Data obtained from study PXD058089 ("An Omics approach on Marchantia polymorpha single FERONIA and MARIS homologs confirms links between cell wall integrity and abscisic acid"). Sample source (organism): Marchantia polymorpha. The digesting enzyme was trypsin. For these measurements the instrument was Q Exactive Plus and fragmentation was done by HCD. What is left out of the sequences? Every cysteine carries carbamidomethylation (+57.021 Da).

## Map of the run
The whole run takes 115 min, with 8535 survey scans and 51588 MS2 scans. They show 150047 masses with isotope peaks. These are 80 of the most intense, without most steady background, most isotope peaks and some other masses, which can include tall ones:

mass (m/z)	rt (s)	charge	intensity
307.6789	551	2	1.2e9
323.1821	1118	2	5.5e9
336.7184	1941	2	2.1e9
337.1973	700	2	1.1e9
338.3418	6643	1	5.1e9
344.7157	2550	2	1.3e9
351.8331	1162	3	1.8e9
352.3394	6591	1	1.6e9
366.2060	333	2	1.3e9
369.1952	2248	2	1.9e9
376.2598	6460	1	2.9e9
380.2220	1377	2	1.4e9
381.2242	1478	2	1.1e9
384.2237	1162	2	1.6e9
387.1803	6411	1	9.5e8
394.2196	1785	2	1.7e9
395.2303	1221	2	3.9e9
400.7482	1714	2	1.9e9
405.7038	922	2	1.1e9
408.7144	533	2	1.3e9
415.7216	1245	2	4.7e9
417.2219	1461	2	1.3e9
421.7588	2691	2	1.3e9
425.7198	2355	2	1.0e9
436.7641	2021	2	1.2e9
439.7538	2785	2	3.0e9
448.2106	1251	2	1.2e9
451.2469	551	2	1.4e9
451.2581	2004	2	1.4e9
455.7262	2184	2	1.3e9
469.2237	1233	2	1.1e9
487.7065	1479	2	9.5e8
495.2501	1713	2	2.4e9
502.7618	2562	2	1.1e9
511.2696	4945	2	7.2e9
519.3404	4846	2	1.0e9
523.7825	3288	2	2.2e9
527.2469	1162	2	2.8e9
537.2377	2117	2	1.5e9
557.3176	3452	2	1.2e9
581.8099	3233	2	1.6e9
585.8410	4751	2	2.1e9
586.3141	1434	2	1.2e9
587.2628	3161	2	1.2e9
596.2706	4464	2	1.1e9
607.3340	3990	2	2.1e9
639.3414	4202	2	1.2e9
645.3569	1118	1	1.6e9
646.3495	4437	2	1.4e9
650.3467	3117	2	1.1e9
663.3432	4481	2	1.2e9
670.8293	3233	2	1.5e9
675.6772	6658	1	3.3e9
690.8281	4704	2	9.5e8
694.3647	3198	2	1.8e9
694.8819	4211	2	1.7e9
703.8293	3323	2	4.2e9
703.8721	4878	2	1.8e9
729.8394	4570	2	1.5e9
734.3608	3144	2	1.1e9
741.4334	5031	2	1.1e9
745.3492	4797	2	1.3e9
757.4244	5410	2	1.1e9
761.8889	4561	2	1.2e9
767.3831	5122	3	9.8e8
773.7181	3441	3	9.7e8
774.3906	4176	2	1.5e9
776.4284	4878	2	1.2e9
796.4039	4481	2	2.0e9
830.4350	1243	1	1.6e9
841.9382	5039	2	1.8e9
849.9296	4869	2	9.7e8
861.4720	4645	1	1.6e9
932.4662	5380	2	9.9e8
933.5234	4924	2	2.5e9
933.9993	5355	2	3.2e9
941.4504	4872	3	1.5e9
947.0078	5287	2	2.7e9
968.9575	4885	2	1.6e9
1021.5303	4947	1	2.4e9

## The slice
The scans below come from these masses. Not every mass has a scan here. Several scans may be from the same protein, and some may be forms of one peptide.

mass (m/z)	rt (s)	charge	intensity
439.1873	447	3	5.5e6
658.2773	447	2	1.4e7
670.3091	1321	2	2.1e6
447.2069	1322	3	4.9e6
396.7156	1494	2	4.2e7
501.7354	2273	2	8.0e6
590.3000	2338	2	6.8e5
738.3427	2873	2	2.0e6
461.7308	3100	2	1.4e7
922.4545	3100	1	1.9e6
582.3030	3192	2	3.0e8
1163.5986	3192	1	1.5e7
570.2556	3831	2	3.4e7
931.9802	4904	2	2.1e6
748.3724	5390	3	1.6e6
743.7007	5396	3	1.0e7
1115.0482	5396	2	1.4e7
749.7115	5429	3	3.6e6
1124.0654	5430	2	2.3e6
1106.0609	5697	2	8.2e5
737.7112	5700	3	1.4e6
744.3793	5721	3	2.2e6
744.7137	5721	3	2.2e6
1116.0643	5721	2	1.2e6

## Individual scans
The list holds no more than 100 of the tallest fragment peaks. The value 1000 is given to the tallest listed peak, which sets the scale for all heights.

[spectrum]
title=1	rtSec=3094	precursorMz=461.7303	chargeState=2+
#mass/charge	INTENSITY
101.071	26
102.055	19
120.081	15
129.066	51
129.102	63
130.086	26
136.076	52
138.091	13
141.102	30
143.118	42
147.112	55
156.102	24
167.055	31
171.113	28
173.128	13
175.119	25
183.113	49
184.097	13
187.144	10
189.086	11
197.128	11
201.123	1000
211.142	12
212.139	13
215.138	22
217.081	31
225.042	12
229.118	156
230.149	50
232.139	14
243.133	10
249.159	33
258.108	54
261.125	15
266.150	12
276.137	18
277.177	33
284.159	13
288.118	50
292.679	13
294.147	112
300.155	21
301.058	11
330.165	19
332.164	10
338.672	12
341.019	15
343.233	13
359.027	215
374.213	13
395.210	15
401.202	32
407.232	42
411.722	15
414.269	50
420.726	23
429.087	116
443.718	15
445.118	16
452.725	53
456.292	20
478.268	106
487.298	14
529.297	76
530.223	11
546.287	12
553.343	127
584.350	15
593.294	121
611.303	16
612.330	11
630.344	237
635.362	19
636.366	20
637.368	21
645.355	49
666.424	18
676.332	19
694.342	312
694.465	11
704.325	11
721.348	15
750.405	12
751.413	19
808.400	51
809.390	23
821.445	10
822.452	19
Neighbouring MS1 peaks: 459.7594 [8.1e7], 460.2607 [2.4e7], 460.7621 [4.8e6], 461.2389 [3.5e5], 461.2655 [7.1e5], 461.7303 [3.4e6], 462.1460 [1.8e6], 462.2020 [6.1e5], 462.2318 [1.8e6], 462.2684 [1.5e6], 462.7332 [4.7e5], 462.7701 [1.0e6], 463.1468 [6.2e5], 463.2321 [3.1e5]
Interpretation: DLTDALM[+15.9949]K, confident, 99%
Fragment ions:
129.10: y1-H2O
130.09: y1-NH3
147.11: y1
187.14: internal LT-CO
189.09: internal TD-CO
197.13: internal LT-H2O
201.12: a2
215.14: internal LT
217.08: internal TD
229.12: b2
230.15: y2-CH4SO
261.13: internal LM[+15.9949]
276.14: y2-H2O
288.12: internal TDA
294.15: y2
300.16: internal DAL
330.17: b3
332.16: internal ALM[+15.9949]
338.67: y6-H2O(2+)
343.23: y3-CH4SO
395.21: y7-H2O(2+)
401.20: internal LTDA
407.23: y3
414.27: y4-CH4SO
452.73: precursor-H2O(2+)
478.27: y4
529.30: y5-CH4SO
593.29: y5
611.30: b6-H2O
630.34: y6-CH4SO
676.33: y6-H2O
694.34: y6
Probable co-eluting peptide: GAELPPIAR/2 at m/z 462.27, with b2 129.07, y1 175.12, b3 258.11, y4 456.29, y5 553.34, y6 666.42

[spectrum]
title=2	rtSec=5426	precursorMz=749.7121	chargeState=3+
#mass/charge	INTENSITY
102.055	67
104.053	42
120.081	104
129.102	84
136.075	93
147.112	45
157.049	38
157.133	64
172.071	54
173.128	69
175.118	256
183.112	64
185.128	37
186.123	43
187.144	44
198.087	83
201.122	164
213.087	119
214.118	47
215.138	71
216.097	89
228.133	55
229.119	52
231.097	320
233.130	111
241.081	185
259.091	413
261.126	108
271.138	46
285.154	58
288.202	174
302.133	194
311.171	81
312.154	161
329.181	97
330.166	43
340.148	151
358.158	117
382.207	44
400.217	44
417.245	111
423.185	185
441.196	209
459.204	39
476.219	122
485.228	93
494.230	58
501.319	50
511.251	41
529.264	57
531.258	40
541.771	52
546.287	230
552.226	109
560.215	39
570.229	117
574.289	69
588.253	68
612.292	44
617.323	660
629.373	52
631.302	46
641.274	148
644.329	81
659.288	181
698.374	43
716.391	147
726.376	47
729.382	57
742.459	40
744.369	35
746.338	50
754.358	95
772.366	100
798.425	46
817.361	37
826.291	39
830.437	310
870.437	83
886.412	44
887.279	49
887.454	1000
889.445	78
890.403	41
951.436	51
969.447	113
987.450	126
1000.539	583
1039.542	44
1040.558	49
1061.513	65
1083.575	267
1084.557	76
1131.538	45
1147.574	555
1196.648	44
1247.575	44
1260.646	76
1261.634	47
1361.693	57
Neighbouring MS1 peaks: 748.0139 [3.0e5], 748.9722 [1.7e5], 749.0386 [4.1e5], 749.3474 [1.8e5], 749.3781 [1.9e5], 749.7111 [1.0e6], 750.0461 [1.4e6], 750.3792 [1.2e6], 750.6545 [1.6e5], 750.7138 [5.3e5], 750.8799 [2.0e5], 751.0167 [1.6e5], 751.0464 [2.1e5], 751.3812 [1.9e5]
Interpretation: EEVTEAINTLM[+15.9949]IGNVAEELR, confident, 99%
Fragment ions:
102.06: a1
104.05: immonium M
157.13: internal AI-CO
172.07: internal GN
173.13: internal VT-CO
175.12: y1
183.11: internal VT-H2O
185.13: internal AI
186.12: internal NV-CO
187.14: internal TL-CO
198.09: internal NT-H2O
201.12: internal VT
214.12: internal NV
215.14: internal TL
216.10: internal NT
228.13: internal IN
229.12: internal EV
231.10: a2
233.13: internal LM[+15.9949]-CO
241.08: b2-H2O
259.09: b2
261.13: internal LM[+15.9949]
271.14: internal GNV
285.15: internal IGN
288.20: y2
302.13: internal TEA
311.17: internal INT-H2O
329.18: internal INT
330.17: a3
340.15: b3-H2O
358.16: b3
400.22: y3-NH3
417.25: y3
441.20: b4-H2O
459.20: b4
476.22: internal NTLM[+15.9949]
529.26: y4-NH3
546.29: y4
570.23: b5-H2O
574.29: y10(2+)
588.25: b5
617.32: y5
641.27: b6-H2O
659.29: b6
698.37: y6-H2O
716.39: y6
729.38: y13-H2O(2+)
754.36: b7-H2O
772.37: b7
830.44: y7
870.44: y8-NH3
886.41: b8
887.45: y8
969.45: b9-H2O
987.45: b9
1000.54: y9
1083.58: y10-CH4SO
1147.57: y10
1247.58: b11
1260.65: y11
1361.69: y12

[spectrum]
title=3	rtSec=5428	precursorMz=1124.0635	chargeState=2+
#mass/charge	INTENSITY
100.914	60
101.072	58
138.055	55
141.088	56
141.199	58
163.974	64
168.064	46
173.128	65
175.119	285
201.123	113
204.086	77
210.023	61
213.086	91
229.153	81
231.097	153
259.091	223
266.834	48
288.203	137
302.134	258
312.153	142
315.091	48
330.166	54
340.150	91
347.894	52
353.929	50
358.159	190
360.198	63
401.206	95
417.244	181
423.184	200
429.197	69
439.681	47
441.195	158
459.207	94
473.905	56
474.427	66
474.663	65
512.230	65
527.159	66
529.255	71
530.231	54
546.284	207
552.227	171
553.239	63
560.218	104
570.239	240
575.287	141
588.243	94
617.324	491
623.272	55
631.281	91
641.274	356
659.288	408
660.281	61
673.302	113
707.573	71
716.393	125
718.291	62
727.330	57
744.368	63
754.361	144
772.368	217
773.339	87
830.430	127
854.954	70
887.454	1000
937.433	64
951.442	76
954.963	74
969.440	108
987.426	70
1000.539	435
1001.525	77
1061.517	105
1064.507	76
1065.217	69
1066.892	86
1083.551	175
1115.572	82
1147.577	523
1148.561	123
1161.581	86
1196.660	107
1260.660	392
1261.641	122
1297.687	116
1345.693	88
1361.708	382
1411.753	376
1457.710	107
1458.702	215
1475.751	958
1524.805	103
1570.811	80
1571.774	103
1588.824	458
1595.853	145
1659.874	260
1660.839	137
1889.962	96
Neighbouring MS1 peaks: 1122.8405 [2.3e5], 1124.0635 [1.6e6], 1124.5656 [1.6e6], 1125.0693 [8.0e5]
Same neutral mass as scan 2, at another charge and at about the same time. The peaks in common include that scan's y5, y6, y7, y8, y9, y10, y11 and y12.
Interpretation: EEVTEAINTLM[+15.9949]IGNVAEELR, confident, 99%
Fragment ions:
173.13: internal VT-CO
175.12: y1
201.12: internal VT
231.10: a2
259.09: b2
288.20: y2
302.13: internal TEA
330.17: a3
340.15: b3-H2O
358.16: b3
417.24: y3
429.20: internal VAEE
441.20: b4-H2O
459.21: b4
529.26: y4-NH3
546.28: y4
570.24: b5-H2O
588.24: b5
617.32: y5
641.27: b6-H2O
659.29: b6
716.39: y6
754.36: b7-H2O
772.37: b7
830.43: y7
887.45: y8
969.44: b9-H2O
1000.54: y9
1147.58: y10
1196.66: y11-CH4SO
1260.66: y11
1361.71: y12
1411.75: y13-CH4SO
1475.75: y13
1570.81: y14-H2O
1588.82: y14
1659.87: y15
1889.96: y17

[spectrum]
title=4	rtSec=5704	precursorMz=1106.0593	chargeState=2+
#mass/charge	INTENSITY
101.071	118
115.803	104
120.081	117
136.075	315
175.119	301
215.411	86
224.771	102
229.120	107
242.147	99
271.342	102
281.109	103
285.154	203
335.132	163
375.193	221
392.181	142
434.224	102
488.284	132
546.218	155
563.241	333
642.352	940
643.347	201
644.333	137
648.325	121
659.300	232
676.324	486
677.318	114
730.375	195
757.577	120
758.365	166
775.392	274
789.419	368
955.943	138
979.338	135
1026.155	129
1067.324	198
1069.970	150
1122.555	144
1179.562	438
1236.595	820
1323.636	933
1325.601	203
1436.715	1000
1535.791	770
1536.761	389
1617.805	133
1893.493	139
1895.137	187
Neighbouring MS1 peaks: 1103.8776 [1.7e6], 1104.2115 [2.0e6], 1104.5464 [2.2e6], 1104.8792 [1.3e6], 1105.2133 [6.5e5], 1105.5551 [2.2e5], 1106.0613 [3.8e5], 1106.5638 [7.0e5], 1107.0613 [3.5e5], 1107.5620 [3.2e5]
Interpretation: DLYGNIVLSGGTTMFPGIAER, confident, 99%
Fragment ions:
120.08: immonium F
136.08: immonium Y
175.12: y1
229.12: b2
242.15: internal GIA
285.15: internal GNI
335.13: internal YGN
375.19: y3
392.18: b3
488.28: y4
546.22: b5-NH3
563.24: b5
642.35: y6
659.30: b6-NH3
676.32: b6
758.37: b7-NH3
775.39: b7
789.42: y7
1122.56: y10
1179.56: y11
1236.60: y12
1323.64: y13
1436.72: y14
1535.79: y15

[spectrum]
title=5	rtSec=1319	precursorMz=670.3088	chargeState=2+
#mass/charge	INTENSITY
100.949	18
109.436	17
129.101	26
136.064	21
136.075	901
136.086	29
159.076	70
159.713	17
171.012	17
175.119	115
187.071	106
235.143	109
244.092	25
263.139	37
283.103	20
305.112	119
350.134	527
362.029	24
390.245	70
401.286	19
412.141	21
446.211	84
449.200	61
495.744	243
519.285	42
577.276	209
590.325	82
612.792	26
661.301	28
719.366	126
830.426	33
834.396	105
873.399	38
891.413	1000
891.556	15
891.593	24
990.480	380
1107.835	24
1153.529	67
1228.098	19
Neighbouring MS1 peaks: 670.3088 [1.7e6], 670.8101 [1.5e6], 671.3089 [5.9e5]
Interpretation: DAYVGDEAQ[+0.9840]SKR, confident, 99%
Fragment ions:
136.08: immonium Y
159.08: a2
175.12: y1
187.07: b2
235.14: internal YV-CO
263.14: internal YV
350.13: b3
390.25: y3
446.21: y8(2+)
449.20: b4
495.74: y9(2+)
519.29: y4
577.28: y10(2+)
590.33: y5
612.79: y11(2+)
661.30: precursor-H2O(2+)
719.37: y6
834.40: y7
873.40: y8-H2O
891.41: y8
990.48: y9

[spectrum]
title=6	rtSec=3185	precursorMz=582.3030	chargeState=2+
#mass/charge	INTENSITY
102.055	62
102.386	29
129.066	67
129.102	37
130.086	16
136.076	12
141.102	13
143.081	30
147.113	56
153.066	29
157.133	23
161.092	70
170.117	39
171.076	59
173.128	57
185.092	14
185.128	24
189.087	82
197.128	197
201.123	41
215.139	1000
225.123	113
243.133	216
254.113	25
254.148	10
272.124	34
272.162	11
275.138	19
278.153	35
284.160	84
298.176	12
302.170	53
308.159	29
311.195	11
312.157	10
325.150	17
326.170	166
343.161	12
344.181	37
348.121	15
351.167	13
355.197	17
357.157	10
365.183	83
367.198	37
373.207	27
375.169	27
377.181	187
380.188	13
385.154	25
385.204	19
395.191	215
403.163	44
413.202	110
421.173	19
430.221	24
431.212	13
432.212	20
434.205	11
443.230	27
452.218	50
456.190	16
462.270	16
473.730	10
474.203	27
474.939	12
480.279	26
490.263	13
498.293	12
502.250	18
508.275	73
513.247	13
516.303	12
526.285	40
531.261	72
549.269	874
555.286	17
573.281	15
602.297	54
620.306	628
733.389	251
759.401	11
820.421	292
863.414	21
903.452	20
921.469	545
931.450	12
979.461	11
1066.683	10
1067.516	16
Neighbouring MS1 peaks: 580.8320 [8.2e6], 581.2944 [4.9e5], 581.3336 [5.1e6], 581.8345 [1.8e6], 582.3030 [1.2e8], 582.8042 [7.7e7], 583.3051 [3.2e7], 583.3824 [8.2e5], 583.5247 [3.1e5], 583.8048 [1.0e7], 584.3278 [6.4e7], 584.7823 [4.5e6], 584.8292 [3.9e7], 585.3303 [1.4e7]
Interpretation: EITSLAPSSMK, confident, 99%
Fragment ions:
102.06: a1
129.10: y1-H2O
130.09: y1-NH3
147.11: y1
157.13: internal LA-CO
161.09: internal TS-CO
171.08: internal TS-H2O
173.13: internal SL-CO
185.09: internal PS
185.13: internal LA
189.09: internal TS
201.12: internal SL
215.14: a2
225.12: b2-H2O
243.13: b2
254.11: internal PSS-H2O
254.15: internal SLA-H2O
272.12: internal PSS
272.16: internal SLA
275.14: y5(2+)
278.15: y2
284.16: internal ITS-H2O
302.17: internal ITS
326.17: b3-H2O
343.16: internal APSS
344.18: b3
365.18: y3
367.20: y7(2+)
373.21: internal TSLA
403.16: internal PSSM
413.20: b4-H2O
431.21: b4
434.21: y4-H2O
452.22: y4
526.29: b5-H2O
531.26: y5-H2O
549.27: y5
602.30: y6-H2O
620.31: y6
733.39: y7
820.42: y8
903.45: y9-H2O
921.47: y9

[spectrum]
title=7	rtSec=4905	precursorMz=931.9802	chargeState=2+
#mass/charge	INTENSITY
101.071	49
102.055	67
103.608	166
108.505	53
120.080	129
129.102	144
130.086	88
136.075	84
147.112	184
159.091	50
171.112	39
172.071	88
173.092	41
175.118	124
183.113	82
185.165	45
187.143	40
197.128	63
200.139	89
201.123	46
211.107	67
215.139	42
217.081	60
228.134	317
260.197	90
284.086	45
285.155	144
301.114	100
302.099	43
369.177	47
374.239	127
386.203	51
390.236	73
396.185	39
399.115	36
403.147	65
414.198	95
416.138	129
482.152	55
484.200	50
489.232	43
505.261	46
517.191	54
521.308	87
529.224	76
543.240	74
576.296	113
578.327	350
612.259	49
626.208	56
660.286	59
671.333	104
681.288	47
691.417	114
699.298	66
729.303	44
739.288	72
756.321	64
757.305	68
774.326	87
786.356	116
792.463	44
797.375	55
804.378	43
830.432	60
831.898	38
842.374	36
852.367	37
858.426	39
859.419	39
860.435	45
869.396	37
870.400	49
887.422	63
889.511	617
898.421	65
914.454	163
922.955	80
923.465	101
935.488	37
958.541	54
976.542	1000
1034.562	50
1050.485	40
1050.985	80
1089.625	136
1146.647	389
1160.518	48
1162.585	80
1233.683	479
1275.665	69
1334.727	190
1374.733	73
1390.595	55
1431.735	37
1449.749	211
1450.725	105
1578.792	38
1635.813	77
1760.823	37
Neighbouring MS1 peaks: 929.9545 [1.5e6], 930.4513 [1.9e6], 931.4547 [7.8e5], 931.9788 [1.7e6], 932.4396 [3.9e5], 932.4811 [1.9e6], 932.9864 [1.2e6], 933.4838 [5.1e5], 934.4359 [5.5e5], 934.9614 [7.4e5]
Interpretation: INGEDTSGISPTLGFNIK, confident, 99%
Fragment ions:
102.06: immonium E
120.08: immonium F
129.10: y1-H2O
130.09: y1-NH3
147.11: y1
171.11: internal GI
172.07: internal NG
183.11: internal IS-H2O
187.14: internal TL-CO
197.13: internal TL-H2O
200.14: a2
201.12: internal IS
211.11: b2-NH3
215.14: internal TL
217.08: internal DT
228.13: b2
260.20: y2
284.09: internal GED-H2O
285.16: b3
301.11: internal NGE
302.10: internal GED
374.24: y3
386.20: a4
396.19: b4-H2O
403.15: internal GEDT
414.20: b4
416.14: internal NGED
521.31: y4
529.22: b5
578.33: y5
612.26: b6-H2O
691.42: y6
699.30: b7-H2O
756.32: b8-H2O
757.31: b8-NH3
774.33: b8
792.46: y7
869.40: b9-H2O
889.51: y8
923.47: precursor-NH3(2+)
958.54: y9-H2O
976.54: y9
1089.63: y10
1146.65: y11
1233.68: y12
1334.73: y13
1431.74: y14-H2O
1449.75: y14
1578.79: y15
1635.81: y16

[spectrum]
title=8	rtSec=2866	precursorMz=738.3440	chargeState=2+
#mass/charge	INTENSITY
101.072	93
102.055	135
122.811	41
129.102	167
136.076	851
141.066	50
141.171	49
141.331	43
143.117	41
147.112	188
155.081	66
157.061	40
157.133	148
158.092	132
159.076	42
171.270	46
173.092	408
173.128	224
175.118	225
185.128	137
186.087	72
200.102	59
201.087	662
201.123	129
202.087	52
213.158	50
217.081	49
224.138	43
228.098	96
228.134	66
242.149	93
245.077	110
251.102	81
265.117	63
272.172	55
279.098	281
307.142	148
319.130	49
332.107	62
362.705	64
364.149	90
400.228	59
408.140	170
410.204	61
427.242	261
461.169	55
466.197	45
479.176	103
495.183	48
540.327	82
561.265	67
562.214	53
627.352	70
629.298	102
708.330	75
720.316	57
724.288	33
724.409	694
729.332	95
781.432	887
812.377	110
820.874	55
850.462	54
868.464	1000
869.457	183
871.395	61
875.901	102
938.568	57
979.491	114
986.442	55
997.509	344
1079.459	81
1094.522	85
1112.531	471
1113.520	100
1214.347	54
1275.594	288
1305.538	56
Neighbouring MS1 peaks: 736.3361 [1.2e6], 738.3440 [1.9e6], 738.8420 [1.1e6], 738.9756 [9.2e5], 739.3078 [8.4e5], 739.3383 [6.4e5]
Interpretation: AEYDESGPSIVH[+15.9949]R, likely, 75%; alternatively anything else, unlikely, 25%
Fragment ions:
102.06: immonium E
136.08: immonium Y
155.08: internal GP
158.09: y1-NH3
173.09: a2
173.13: internal SI-CO
175.12: y1
201.09: b2
201.12: internal SI
213.16: internal IV
217.08: internal ES
245.08: internal DE
251.10: internal YD-CO
279.10: internal YD
332.11: internal DES
362.71: y6(2+)
364.15: b3
408.14: internal EYD
427.24: y3
461.17: b4-H2O
479.18: b4
540.33: y4
627.35: y5
629.30: y11-H2O(2+)
724.41: y6
729.33: precursor-H2O(2+)
781.43: y7
850.46: y8-H2O
868.46: y8
979.49: y9-H2O
997.51: y9
1094.52: y10-H2O
1112.53: y10
1275.59: y11

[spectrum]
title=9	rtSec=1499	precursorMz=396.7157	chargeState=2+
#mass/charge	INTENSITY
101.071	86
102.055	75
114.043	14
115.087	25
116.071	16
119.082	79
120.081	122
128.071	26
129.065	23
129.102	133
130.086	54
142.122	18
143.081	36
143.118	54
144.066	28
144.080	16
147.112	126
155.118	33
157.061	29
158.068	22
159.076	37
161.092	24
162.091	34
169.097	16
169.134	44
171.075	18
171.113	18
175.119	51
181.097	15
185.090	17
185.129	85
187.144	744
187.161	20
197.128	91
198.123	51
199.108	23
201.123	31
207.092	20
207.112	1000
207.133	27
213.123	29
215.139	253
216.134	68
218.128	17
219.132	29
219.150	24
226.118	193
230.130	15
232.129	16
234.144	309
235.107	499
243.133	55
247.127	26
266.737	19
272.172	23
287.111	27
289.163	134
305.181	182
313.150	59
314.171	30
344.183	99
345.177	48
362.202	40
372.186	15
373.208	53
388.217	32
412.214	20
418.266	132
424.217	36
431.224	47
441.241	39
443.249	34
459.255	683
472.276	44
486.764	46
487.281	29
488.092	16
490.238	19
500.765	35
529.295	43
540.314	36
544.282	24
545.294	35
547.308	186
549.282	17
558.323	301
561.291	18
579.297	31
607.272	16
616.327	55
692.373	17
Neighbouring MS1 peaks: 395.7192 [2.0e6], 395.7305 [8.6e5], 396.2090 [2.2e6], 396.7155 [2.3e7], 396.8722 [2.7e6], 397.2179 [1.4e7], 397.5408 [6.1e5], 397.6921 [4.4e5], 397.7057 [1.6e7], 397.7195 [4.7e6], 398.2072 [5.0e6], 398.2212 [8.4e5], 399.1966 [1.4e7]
Interpretation: SFVPQSK, confident, 98%
Fragment ions:
101.07: immonium Q
120.08: immonium F
129.10: y1-H2O
130.09: y1-NH3
147.11: y1
169.13: internal VP-CO
197.13: internal VP
198.12: internal PQ-CO
207.11: a2
216.13: y2-H2O
226.12: internal PQ
230.13: y4(2+)
234.14: y2
235.11: b2
313.15: internal PQS
345.18: y3-NH3
362.20: y3
431.22: b4
441.24: y4-H2O
459.26: y4
540.31: y5-H2O
558.32: y5

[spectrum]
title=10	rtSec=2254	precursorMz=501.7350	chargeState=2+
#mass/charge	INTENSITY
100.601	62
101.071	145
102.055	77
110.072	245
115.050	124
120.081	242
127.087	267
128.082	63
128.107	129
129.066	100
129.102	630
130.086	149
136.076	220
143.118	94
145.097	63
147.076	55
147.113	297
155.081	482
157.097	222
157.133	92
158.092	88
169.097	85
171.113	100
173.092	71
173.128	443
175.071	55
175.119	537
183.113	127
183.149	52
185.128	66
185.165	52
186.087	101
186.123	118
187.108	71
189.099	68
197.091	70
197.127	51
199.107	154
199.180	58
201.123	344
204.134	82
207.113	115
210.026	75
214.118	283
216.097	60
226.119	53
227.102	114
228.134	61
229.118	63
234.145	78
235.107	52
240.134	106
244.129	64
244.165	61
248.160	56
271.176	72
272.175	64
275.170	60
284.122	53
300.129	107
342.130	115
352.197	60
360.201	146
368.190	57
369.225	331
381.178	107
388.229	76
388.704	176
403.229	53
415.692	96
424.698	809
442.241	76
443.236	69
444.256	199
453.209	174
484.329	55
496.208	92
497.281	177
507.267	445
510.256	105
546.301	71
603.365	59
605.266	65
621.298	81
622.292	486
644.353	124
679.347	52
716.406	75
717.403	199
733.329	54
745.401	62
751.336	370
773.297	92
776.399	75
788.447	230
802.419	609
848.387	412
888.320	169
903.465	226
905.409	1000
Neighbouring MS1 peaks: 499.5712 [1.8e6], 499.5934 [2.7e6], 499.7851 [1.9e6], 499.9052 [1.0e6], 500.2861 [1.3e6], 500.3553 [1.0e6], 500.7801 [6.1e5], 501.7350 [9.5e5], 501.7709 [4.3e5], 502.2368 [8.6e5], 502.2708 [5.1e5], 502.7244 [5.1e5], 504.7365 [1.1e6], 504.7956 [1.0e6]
Interpretation: PGPEDFANR, confident, 99%
Fragment ions:
102.06: immonium E
120.08: immonium F
127.09: a2
155.08: b2
158.09: y1-NH3
175.12: y1
284.12: internal GPE
342.13: internal PED
360.20: y3
381.18: b4
415.69: y7-H2O(2+)
424.70: y7(2+)
453.21: y8(2+)
496.21: b5
507.27: y4
605.27: y5-NH3
622.29: y5
733.33: y6-H2O
751.34: y6
848.39: y7
905.41: y8

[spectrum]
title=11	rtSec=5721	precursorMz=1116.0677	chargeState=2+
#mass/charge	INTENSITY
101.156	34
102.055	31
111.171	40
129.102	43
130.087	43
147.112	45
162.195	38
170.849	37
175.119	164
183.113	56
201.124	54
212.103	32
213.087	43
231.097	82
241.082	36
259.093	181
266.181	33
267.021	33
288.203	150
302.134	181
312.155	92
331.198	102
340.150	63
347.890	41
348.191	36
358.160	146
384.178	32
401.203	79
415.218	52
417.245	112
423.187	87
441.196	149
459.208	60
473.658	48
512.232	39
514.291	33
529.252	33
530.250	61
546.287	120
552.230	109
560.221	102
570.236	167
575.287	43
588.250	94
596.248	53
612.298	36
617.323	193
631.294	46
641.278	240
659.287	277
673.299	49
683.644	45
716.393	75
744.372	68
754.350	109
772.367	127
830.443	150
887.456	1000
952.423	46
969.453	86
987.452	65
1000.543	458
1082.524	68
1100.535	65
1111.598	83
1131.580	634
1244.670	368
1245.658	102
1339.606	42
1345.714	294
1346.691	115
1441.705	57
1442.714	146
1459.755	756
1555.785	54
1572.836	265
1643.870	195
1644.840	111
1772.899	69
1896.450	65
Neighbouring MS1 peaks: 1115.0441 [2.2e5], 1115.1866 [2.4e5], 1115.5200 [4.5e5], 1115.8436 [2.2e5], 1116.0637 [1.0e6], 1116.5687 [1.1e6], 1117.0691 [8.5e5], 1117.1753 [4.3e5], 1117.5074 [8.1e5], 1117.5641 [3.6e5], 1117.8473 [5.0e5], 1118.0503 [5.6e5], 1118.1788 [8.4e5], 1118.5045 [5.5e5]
Compared with scan 3, the neutral mass is about 15.99 Da lighter. Shared peaks include scan 3's y2, y3, y4, y5, y6, y7, y8 and y9. Moved by the same mass: that scan's y10 to 1131.58, y11 to 1244.67, y12 to 1345.71, y13 to 1459.76, y14 to 1572.84.
Interpretation: EEVTEAINTLMIGNVAEELR, confident, 99%
Fragment ions:
102.06: a1
175.12: y1
183.11: internal VT-H2O
201.12: internal VT
231.10: a2
241.08: b2-H2O
259.09: b2
288.20: y2
302.13: internal TEA
340.15: b3-H2O
358.16: b3
401.20: internal VTEA
415.22: internal TEAI
417.25: y3
441.20: b4-H2O
459.21: b4
546.29: y4
570.24: b5-H2O
588.25: b5
617.32: y5
631.29: a6
641.28: b6-H2O
659.29: b6
716.39: y6
744.37: a7
772.37: b7
830.44: y7
887.46: y8
969.45: b9-H2O
987.45: b9
1000.54: y9
1082.52: b10-H2O
1100.54: b10
1131.58: y10
1244.67: y11
1345.71: y12
1442.71: y13-NH3
1459.76: y13
1572.84: y14
1643.87: y15

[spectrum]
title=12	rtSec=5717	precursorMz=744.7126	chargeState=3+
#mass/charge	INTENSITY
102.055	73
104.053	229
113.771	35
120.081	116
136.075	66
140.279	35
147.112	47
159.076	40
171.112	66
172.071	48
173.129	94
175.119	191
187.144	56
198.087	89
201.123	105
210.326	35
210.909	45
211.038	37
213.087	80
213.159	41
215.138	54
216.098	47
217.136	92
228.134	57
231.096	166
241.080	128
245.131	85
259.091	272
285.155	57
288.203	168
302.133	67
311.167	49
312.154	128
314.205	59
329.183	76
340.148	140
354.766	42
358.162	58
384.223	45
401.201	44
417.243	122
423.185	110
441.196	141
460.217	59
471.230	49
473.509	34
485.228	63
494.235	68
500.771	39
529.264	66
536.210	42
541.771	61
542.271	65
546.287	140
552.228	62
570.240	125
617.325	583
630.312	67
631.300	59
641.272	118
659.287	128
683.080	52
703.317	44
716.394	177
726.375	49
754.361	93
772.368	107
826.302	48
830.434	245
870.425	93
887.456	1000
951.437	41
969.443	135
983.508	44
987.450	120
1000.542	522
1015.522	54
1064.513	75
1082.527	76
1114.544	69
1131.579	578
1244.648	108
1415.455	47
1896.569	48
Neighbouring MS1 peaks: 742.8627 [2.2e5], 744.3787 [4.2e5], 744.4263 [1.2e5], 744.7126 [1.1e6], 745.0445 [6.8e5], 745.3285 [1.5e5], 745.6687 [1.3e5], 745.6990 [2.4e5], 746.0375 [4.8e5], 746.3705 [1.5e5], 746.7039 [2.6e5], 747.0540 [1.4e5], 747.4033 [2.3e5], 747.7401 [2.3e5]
Interpretation: EEVTEAINTLMIGNVAEELR with an M+1 precursor, confident, 99%
Fragment ions:
102.06: a1
104.05: immonium M
171.11: internal IG
172.07: internal GN
173.13: internal VT-CO
175.12: y1
187.14: internal TL-CO
198.09: internal NT-H2O
201.12: internal VT
215.14: internal TL
216.10: internal NT
217.14: internal LM-CO
228.13: internal IN
231.10: a2
241.08: b2-H2O
245.13: internal LM
259.09: b2
285.16: internal IGN
288.20: y2
302.13: internal TEA
329.18: internal INT
340.15: b3-H2O
358.16: b3
384.22: internal IGNV
401.20: internal VTEA
417.24: y3
441.20: b4-H2O
500.77: y9(2+)
529.26: y4-NH3
546.29: y4
570.24: b5-H2O
617.33: y5
641.27: b6-H2O
659.29: b6
716.39: y6
754.36: b7-H2O
772.37: b7
830.43: y7
870.43: y8-NH3
887.46: y8
969.44: b9-H2O
983.51: y9-NH3
987.45: b9
1000.54: y9
1082.53: b10-H2O
1114.54: y10-NH3
1131.58: y10
1244.65: y11

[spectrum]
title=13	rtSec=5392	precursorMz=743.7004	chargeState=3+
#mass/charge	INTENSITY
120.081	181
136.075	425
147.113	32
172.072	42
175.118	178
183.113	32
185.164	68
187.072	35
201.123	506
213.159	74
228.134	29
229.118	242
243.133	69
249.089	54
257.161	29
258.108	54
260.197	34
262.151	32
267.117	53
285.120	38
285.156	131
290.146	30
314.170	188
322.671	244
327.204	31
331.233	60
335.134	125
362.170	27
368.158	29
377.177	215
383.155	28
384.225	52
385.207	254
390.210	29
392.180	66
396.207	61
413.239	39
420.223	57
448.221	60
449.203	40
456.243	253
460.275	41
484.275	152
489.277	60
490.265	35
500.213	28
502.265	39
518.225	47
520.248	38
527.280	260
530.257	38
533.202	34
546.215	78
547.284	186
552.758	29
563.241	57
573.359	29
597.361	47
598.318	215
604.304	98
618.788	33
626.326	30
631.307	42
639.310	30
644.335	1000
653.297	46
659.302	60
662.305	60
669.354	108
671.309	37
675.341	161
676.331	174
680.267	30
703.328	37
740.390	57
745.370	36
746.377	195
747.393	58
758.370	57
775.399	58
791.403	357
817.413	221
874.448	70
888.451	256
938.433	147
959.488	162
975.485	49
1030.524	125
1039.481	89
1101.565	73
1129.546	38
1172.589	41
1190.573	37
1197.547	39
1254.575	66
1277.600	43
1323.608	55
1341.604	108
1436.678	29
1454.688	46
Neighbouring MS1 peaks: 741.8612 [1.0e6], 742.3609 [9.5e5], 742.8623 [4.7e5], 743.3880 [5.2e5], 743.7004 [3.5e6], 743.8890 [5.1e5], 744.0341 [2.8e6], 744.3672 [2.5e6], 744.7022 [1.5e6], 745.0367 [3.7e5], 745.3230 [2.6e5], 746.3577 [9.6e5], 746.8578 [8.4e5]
Interpretation: DLYGNIVLSGGTTM[+15.9949]FPGISDR, confident, 99%
Fragment ions:
120.08: immonium F
136.08: immonium Y
172.07: internal GN
175.12: y1
185.16: internal IV-CO
201.12: a2
213.16: internal IV
228.13: internal NI
229.12: b2
249.09: internal TM[+15.9949]
285.16: internal GNI
290.15: y2
322.67: y6(2+)
327.20: internal NIV
335.13: internal YGN
377.18: y3
384.23: internal GNIV
392.18: b3
396.21: y7(2+)
448.22: internal LYGN
449.20: b4
490.27: y4
520.25: y9(2+)
530.26: y5-NH3
546.22: b5-NH3
547.28: y5
563.24: b5
618.79: y12-H2O(2+)
626.33: y6-H2O
639.31: y13-CH4SO(2+)
644.34: y6
659.30: b6-NH3
662.31: y13-H2O(2+)
671.31: y13(2+)
676.33: b6
758.37: b7-NH3
775.40: b7
791.40: y7
938.43: y8
975.49: y9-CH4SO
1039.48: y9
1172.59: b12-H2O
1190.57: y12-CH4SO
1197.55: y11
1254.58: y12
1323.61: y13-H2O
1341.60: y13
1436.68: y14-H2O
1454.69: y14

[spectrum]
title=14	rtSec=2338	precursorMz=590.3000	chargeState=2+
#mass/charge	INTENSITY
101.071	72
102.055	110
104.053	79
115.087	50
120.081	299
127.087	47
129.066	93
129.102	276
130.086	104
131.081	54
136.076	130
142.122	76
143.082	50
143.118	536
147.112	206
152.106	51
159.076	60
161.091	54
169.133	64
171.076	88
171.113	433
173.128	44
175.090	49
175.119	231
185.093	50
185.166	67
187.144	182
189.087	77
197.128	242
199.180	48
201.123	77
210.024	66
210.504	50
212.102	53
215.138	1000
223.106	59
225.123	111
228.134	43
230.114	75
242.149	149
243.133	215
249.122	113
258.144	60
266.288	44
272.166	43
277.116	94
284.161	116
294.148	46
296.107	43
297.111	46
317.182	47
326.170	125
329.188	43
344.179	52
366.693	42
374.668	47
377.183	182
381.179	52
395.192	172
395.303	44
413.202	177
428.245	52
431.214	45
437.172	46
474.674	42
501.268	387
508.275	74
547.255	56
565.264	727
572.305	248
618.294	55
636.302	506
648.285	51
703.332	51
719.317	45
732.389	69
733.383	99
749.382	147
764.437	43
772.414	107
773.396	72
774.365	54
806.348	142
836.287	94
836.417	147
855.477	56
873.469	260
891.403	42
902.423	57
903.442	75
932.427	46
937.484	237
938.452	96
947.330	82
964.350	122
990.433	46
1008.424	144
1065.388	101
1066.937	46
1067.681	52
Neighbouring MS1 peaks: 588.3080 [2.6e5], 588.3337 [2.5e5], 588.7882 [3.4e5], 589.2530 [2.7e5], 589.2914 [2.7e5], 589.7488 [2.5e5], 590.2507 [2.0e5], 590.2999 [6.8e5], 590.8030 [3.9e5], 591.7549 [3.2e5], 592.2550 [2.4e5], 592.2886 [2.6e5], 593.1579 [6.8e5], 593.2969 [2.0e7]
Against scan 6, this peptide measures about 15.99 Da heavier. Recurring here: scan 6's b2, b3, b4 and y1. Shifted by that mass: scan 6's y2 to 294.15, y3 to 381.18, y5 to 565.26, y6 to 636.30, y7 to 749.38.
Interpretation: EITSLAPSSM[+15.9949]K, confident, 99%
Fragment ions:
102.06: a1
104.05: immonium M
129.10: y1-H2O
130.09: y1-NH3
147.11: y1
215.14: a2
225.12: b2-H2O
243.13: b2
277.12: y2-NH3
294.15: y2
317.18: y3-CH4SO
326.17: b3-H2O
344.18: b3
381.18: y3
413.20: b4-H2O
431.21: b4
501.27: y5-CH4SO
547.26: y5-H2O
565.26: y5
572.31: y6-CH4SO
618.29: y6-H2O
636.30: y6
749.38: y7
772.41: y8-CH4SO
836.42: y8
873.47: y9-CH4SO

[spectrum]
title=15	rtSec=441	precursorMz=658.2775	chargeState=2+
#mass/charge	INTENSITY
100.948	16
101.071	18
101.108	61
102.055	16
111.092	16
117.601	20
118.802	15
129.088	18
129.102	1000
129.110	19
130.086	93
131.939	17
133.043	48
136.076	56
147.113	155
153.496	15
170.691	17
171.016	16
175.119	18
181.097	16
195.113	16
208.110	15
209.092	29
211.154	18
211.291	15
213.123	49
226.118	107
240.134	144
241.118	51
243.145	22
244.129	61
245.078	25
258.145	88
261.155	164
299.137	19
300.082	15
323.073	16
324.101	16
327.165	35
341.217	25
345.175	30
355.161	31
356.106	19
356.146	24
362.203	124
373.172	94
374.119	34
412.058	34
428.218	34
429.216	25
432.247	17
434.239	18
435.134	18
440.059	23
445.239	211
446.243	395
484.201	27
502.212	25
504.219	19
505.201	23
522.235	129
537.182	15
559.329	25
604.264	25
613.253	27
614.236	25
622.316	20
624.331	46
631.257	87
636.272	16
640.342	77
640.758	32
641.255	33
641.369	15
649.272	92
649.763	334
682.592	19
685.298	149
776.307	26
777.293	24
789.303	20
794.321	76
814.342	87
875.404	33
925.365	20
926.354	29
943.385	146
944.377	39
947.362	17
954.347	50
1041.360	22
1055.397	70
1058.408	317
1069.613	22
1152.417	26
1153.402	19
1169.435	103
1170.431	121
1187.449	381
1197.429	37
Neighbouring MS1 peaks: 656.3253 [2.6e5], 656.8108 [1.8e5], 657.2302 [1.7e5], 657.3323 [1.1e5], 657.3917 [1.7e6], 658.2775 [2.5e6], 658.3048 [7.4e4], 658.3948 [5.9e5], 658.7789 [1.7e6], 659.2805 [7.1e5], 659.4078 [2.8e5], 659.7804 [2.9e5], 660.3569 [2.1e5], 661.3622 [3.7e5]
Interpretation: KEDEEYCTNK, confident, 99%
Fragment ions:
101.11: a1
102.06: immonium E
129.10: y1-H2O
130.09: y1-NH3
133.04: immonium C(cam)
136.08: immonium Y
147.11: y1
240.13: b2-H2O
241.12: b2-NH3
243.15: y2-H2O
244.13: y2-NH3
245.08: internal ED
258.15: b2
261.16: y2
324.10: internal YC
345.18: a3
355.16: b3-H2O
356.11: internal EDE-H2O
356.15: b3-NH3
362.20: y3
373.17: b3
374.12: internal EDE
484.20: b4-H2O
502.21: b4
504.22: y4-H2O
505.20: y4-NH3
522.24: y4
537.18: internal DEEY
613.25: b5-H2O
614.24: b5-NH3
631.26: b5
649.27: precursor-H2O(2+)
649.76: precursor-NH3(2+)
685.30: y5
776.31: b6-H2O
777.29: b6-NH3
794.32: b6
814.34: y6
925.37: y7-H2O
926.35: y7-NH3
943.39: y7
954.35: b7
1055.40: b8
1058.41: y8
1152.42: b9-NH3
1169.44: b9
1170.43: y9-NH3
1187.45: y9

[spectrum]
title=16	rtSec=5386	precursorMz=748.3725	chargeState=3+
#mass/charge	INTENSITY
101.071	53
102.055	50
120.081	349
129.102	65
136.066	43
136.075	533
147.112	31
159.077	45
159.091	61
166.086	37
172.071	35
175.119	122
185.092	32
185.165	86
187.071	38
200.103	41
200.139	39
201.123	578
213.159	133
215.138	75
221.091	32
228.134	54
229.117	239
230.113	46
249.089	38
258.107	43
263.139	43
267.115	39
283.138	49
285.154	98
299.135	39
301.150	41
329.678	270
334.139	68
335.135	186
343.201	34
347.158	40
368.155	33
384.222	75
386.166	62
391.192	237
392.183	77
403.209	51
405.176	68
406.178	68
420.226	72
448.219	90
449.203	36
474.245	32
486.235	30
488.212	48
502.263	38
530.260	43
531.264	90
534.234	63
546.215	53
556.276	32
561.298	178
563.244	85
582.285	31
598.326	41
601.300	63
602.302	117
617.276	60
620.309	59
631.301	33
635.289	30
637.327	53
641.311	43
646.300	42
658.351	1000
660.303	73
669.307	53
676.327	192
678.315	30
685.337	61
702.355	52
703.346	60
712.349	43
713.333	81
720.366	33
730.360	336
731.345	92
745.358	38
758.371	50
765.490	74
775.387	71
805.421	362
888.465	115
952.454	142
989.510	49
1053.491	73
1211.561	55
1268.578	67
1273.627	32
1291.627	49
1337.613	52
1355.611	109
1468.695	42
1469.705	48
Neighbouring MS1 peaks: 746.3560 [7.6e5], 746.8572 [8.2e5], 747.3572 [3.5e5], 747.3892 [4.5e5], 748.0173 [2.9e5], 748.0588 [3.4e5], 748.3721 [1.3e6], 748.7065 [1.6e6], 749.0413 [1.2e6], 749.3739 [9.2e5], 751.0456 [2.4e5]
Interpretation: DLYGNIVLSGGTTM[+15.9949]FPGISER, confident, 99%
Fragment ions:
102.06: immonium E
120.08: immonium F
136.08: immonium Y
159.08: internal GT
172.07: internal GN
175.12: y1
185.17: internal IV-CO
200.14: internal NI-CO
201.12: a2
213.16: internal IV
221.09: internal YG
228.13: internal NI
229.12: b2
249.09: internal TM[+15.9949]
285.15: internal GNI
329.68: y6(2+)
335.14: internal YGN
384.22: internal GNIV
391.19: y3
392.18: b3
403.21: y7(2+)
448.22: internal LYGN
449.20: b4
546.22: b5-NH3
561.30: y5
563.24: b5
658.35: y6
669.31: y13-H2O(2+)
676.33: b6
678.32: y13(2+)
758.37: b7-NH3
775.39: b7
805.42: y7
888.47: b8
952.45: y8
1053.49: y9
1211.56: y11
1268.58: y12
1273.63: b13-H2O
1291.63: y13-CH4SO
1337.61: y13-H2O
1355.61: y13
1468.70: y14
1469.71: y14 iso1

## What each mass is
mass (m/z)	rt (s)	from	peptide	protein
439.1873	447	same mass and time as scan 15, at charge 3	KEDEEYCTNK	Glycosyltransferase (A0A176VVU5)
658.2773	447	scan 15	KEDEEYCTNK	Glycosyltransferase (A0A176VVU5)
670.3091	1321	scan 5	DAYVGDEAQ[+0.9840]SKR	Actin (A0A176WPP5)
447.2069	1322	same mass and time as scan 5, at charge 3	DAYVGDEAQ[+0.9840]SKR	Actin (A0A176WPP5)
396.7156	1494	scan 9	SFVPQSK	Glycosyltransferase (A0A176VVU5)
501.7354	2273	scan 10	PGPEDFANR	Glycosyltransferase (A0A176VVU5)
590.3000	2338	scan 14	EITSLAPSSM[+15.9949]K	Actin (A0A176WPP5)
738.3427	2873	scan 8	AEYDESGPSIVH[+15.9949]R (uncertain)	Actin (A0A176WPP5), if the peptide is right
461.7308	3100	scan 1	DLTDALM[+15.9949]K	Actin (A0A176WPP5)
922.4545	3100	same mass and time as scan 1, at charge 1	DLTDALM[+15.9949]K	Actin (A0A176WPP5)
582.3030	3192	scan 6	EITSLAPSSMK	Actin (A0A176WPP5)
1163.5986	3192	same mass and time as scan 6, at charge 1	EITSLAPSSMK	Actin (A0A176WPP5)
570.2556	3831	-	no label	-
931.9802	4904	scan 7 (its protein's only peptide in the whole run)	INGEDTSGISPTLGFNIK	ADP-ribosylation factor-like protein 2 (A0A176VBW0) (rests on one peptide)
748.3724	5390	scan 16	DLYGNIVLSGGTTM[+15.9949]FPGISER	a variant or close relative of Actin (A0A176WPP5)
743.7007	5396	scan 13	DLYGNIVLSGGTTM[+15.9949]FPGISDR	a variant or close relative of Actin (A0A176WPP5)
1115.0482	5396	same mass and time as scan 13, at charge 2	DLYGNIVLSGGTTM[+15.9949]FPGISDR	a variant or close relative of Actin (A0A176WPP5)
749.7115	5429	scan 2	EEVTEAINTLM[+15.9949]IGNVAEELR	Glycosyltransferase (A0A176VVU5)
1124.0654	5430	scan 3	EEVTEAINTLM[+15.9949]IGNVAEELR	Glycosyltransferase (A0A176VVU5)
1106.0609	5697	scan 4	DLYGNIVLSGGTTMFPGIAER	Actin (A0A176WPP5)
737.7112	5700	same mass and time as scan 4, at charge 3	DLYGNIVLSGGTTMFPGIAER	Actin (A0A176WPP5)
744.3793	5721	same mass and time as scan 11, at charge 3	EEVTEAINTLMIGNVAEELR	Glycosyltransferase (A0A176VVU5)
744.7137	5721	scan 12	EEVTEAINTLMIGNVAEELR with an M+1 precursor	Glycosyltransferase (A0A176VVU5)
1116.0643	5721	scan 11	EEVTEAINTLMIGNVAEELR	Glycosyltransferase (A0A176VVU5)

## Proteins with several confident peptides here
- Scans 1, 4, 5, 6, 13, 14 and 16: 6 peptides of Actin (AXG93_763s1220, A0A176WPP5) or of its close relatives. Scan 8 may belong here too.
- Scans 2, 3, 9, 10, 11, 12 and 15: 4 peptides of Glycosyltransferase (AXG93_2415s1120, A0A176VVU5). These scans cover residues 91-99, 352-358, 415-424 and 428-447 of its 483 residues.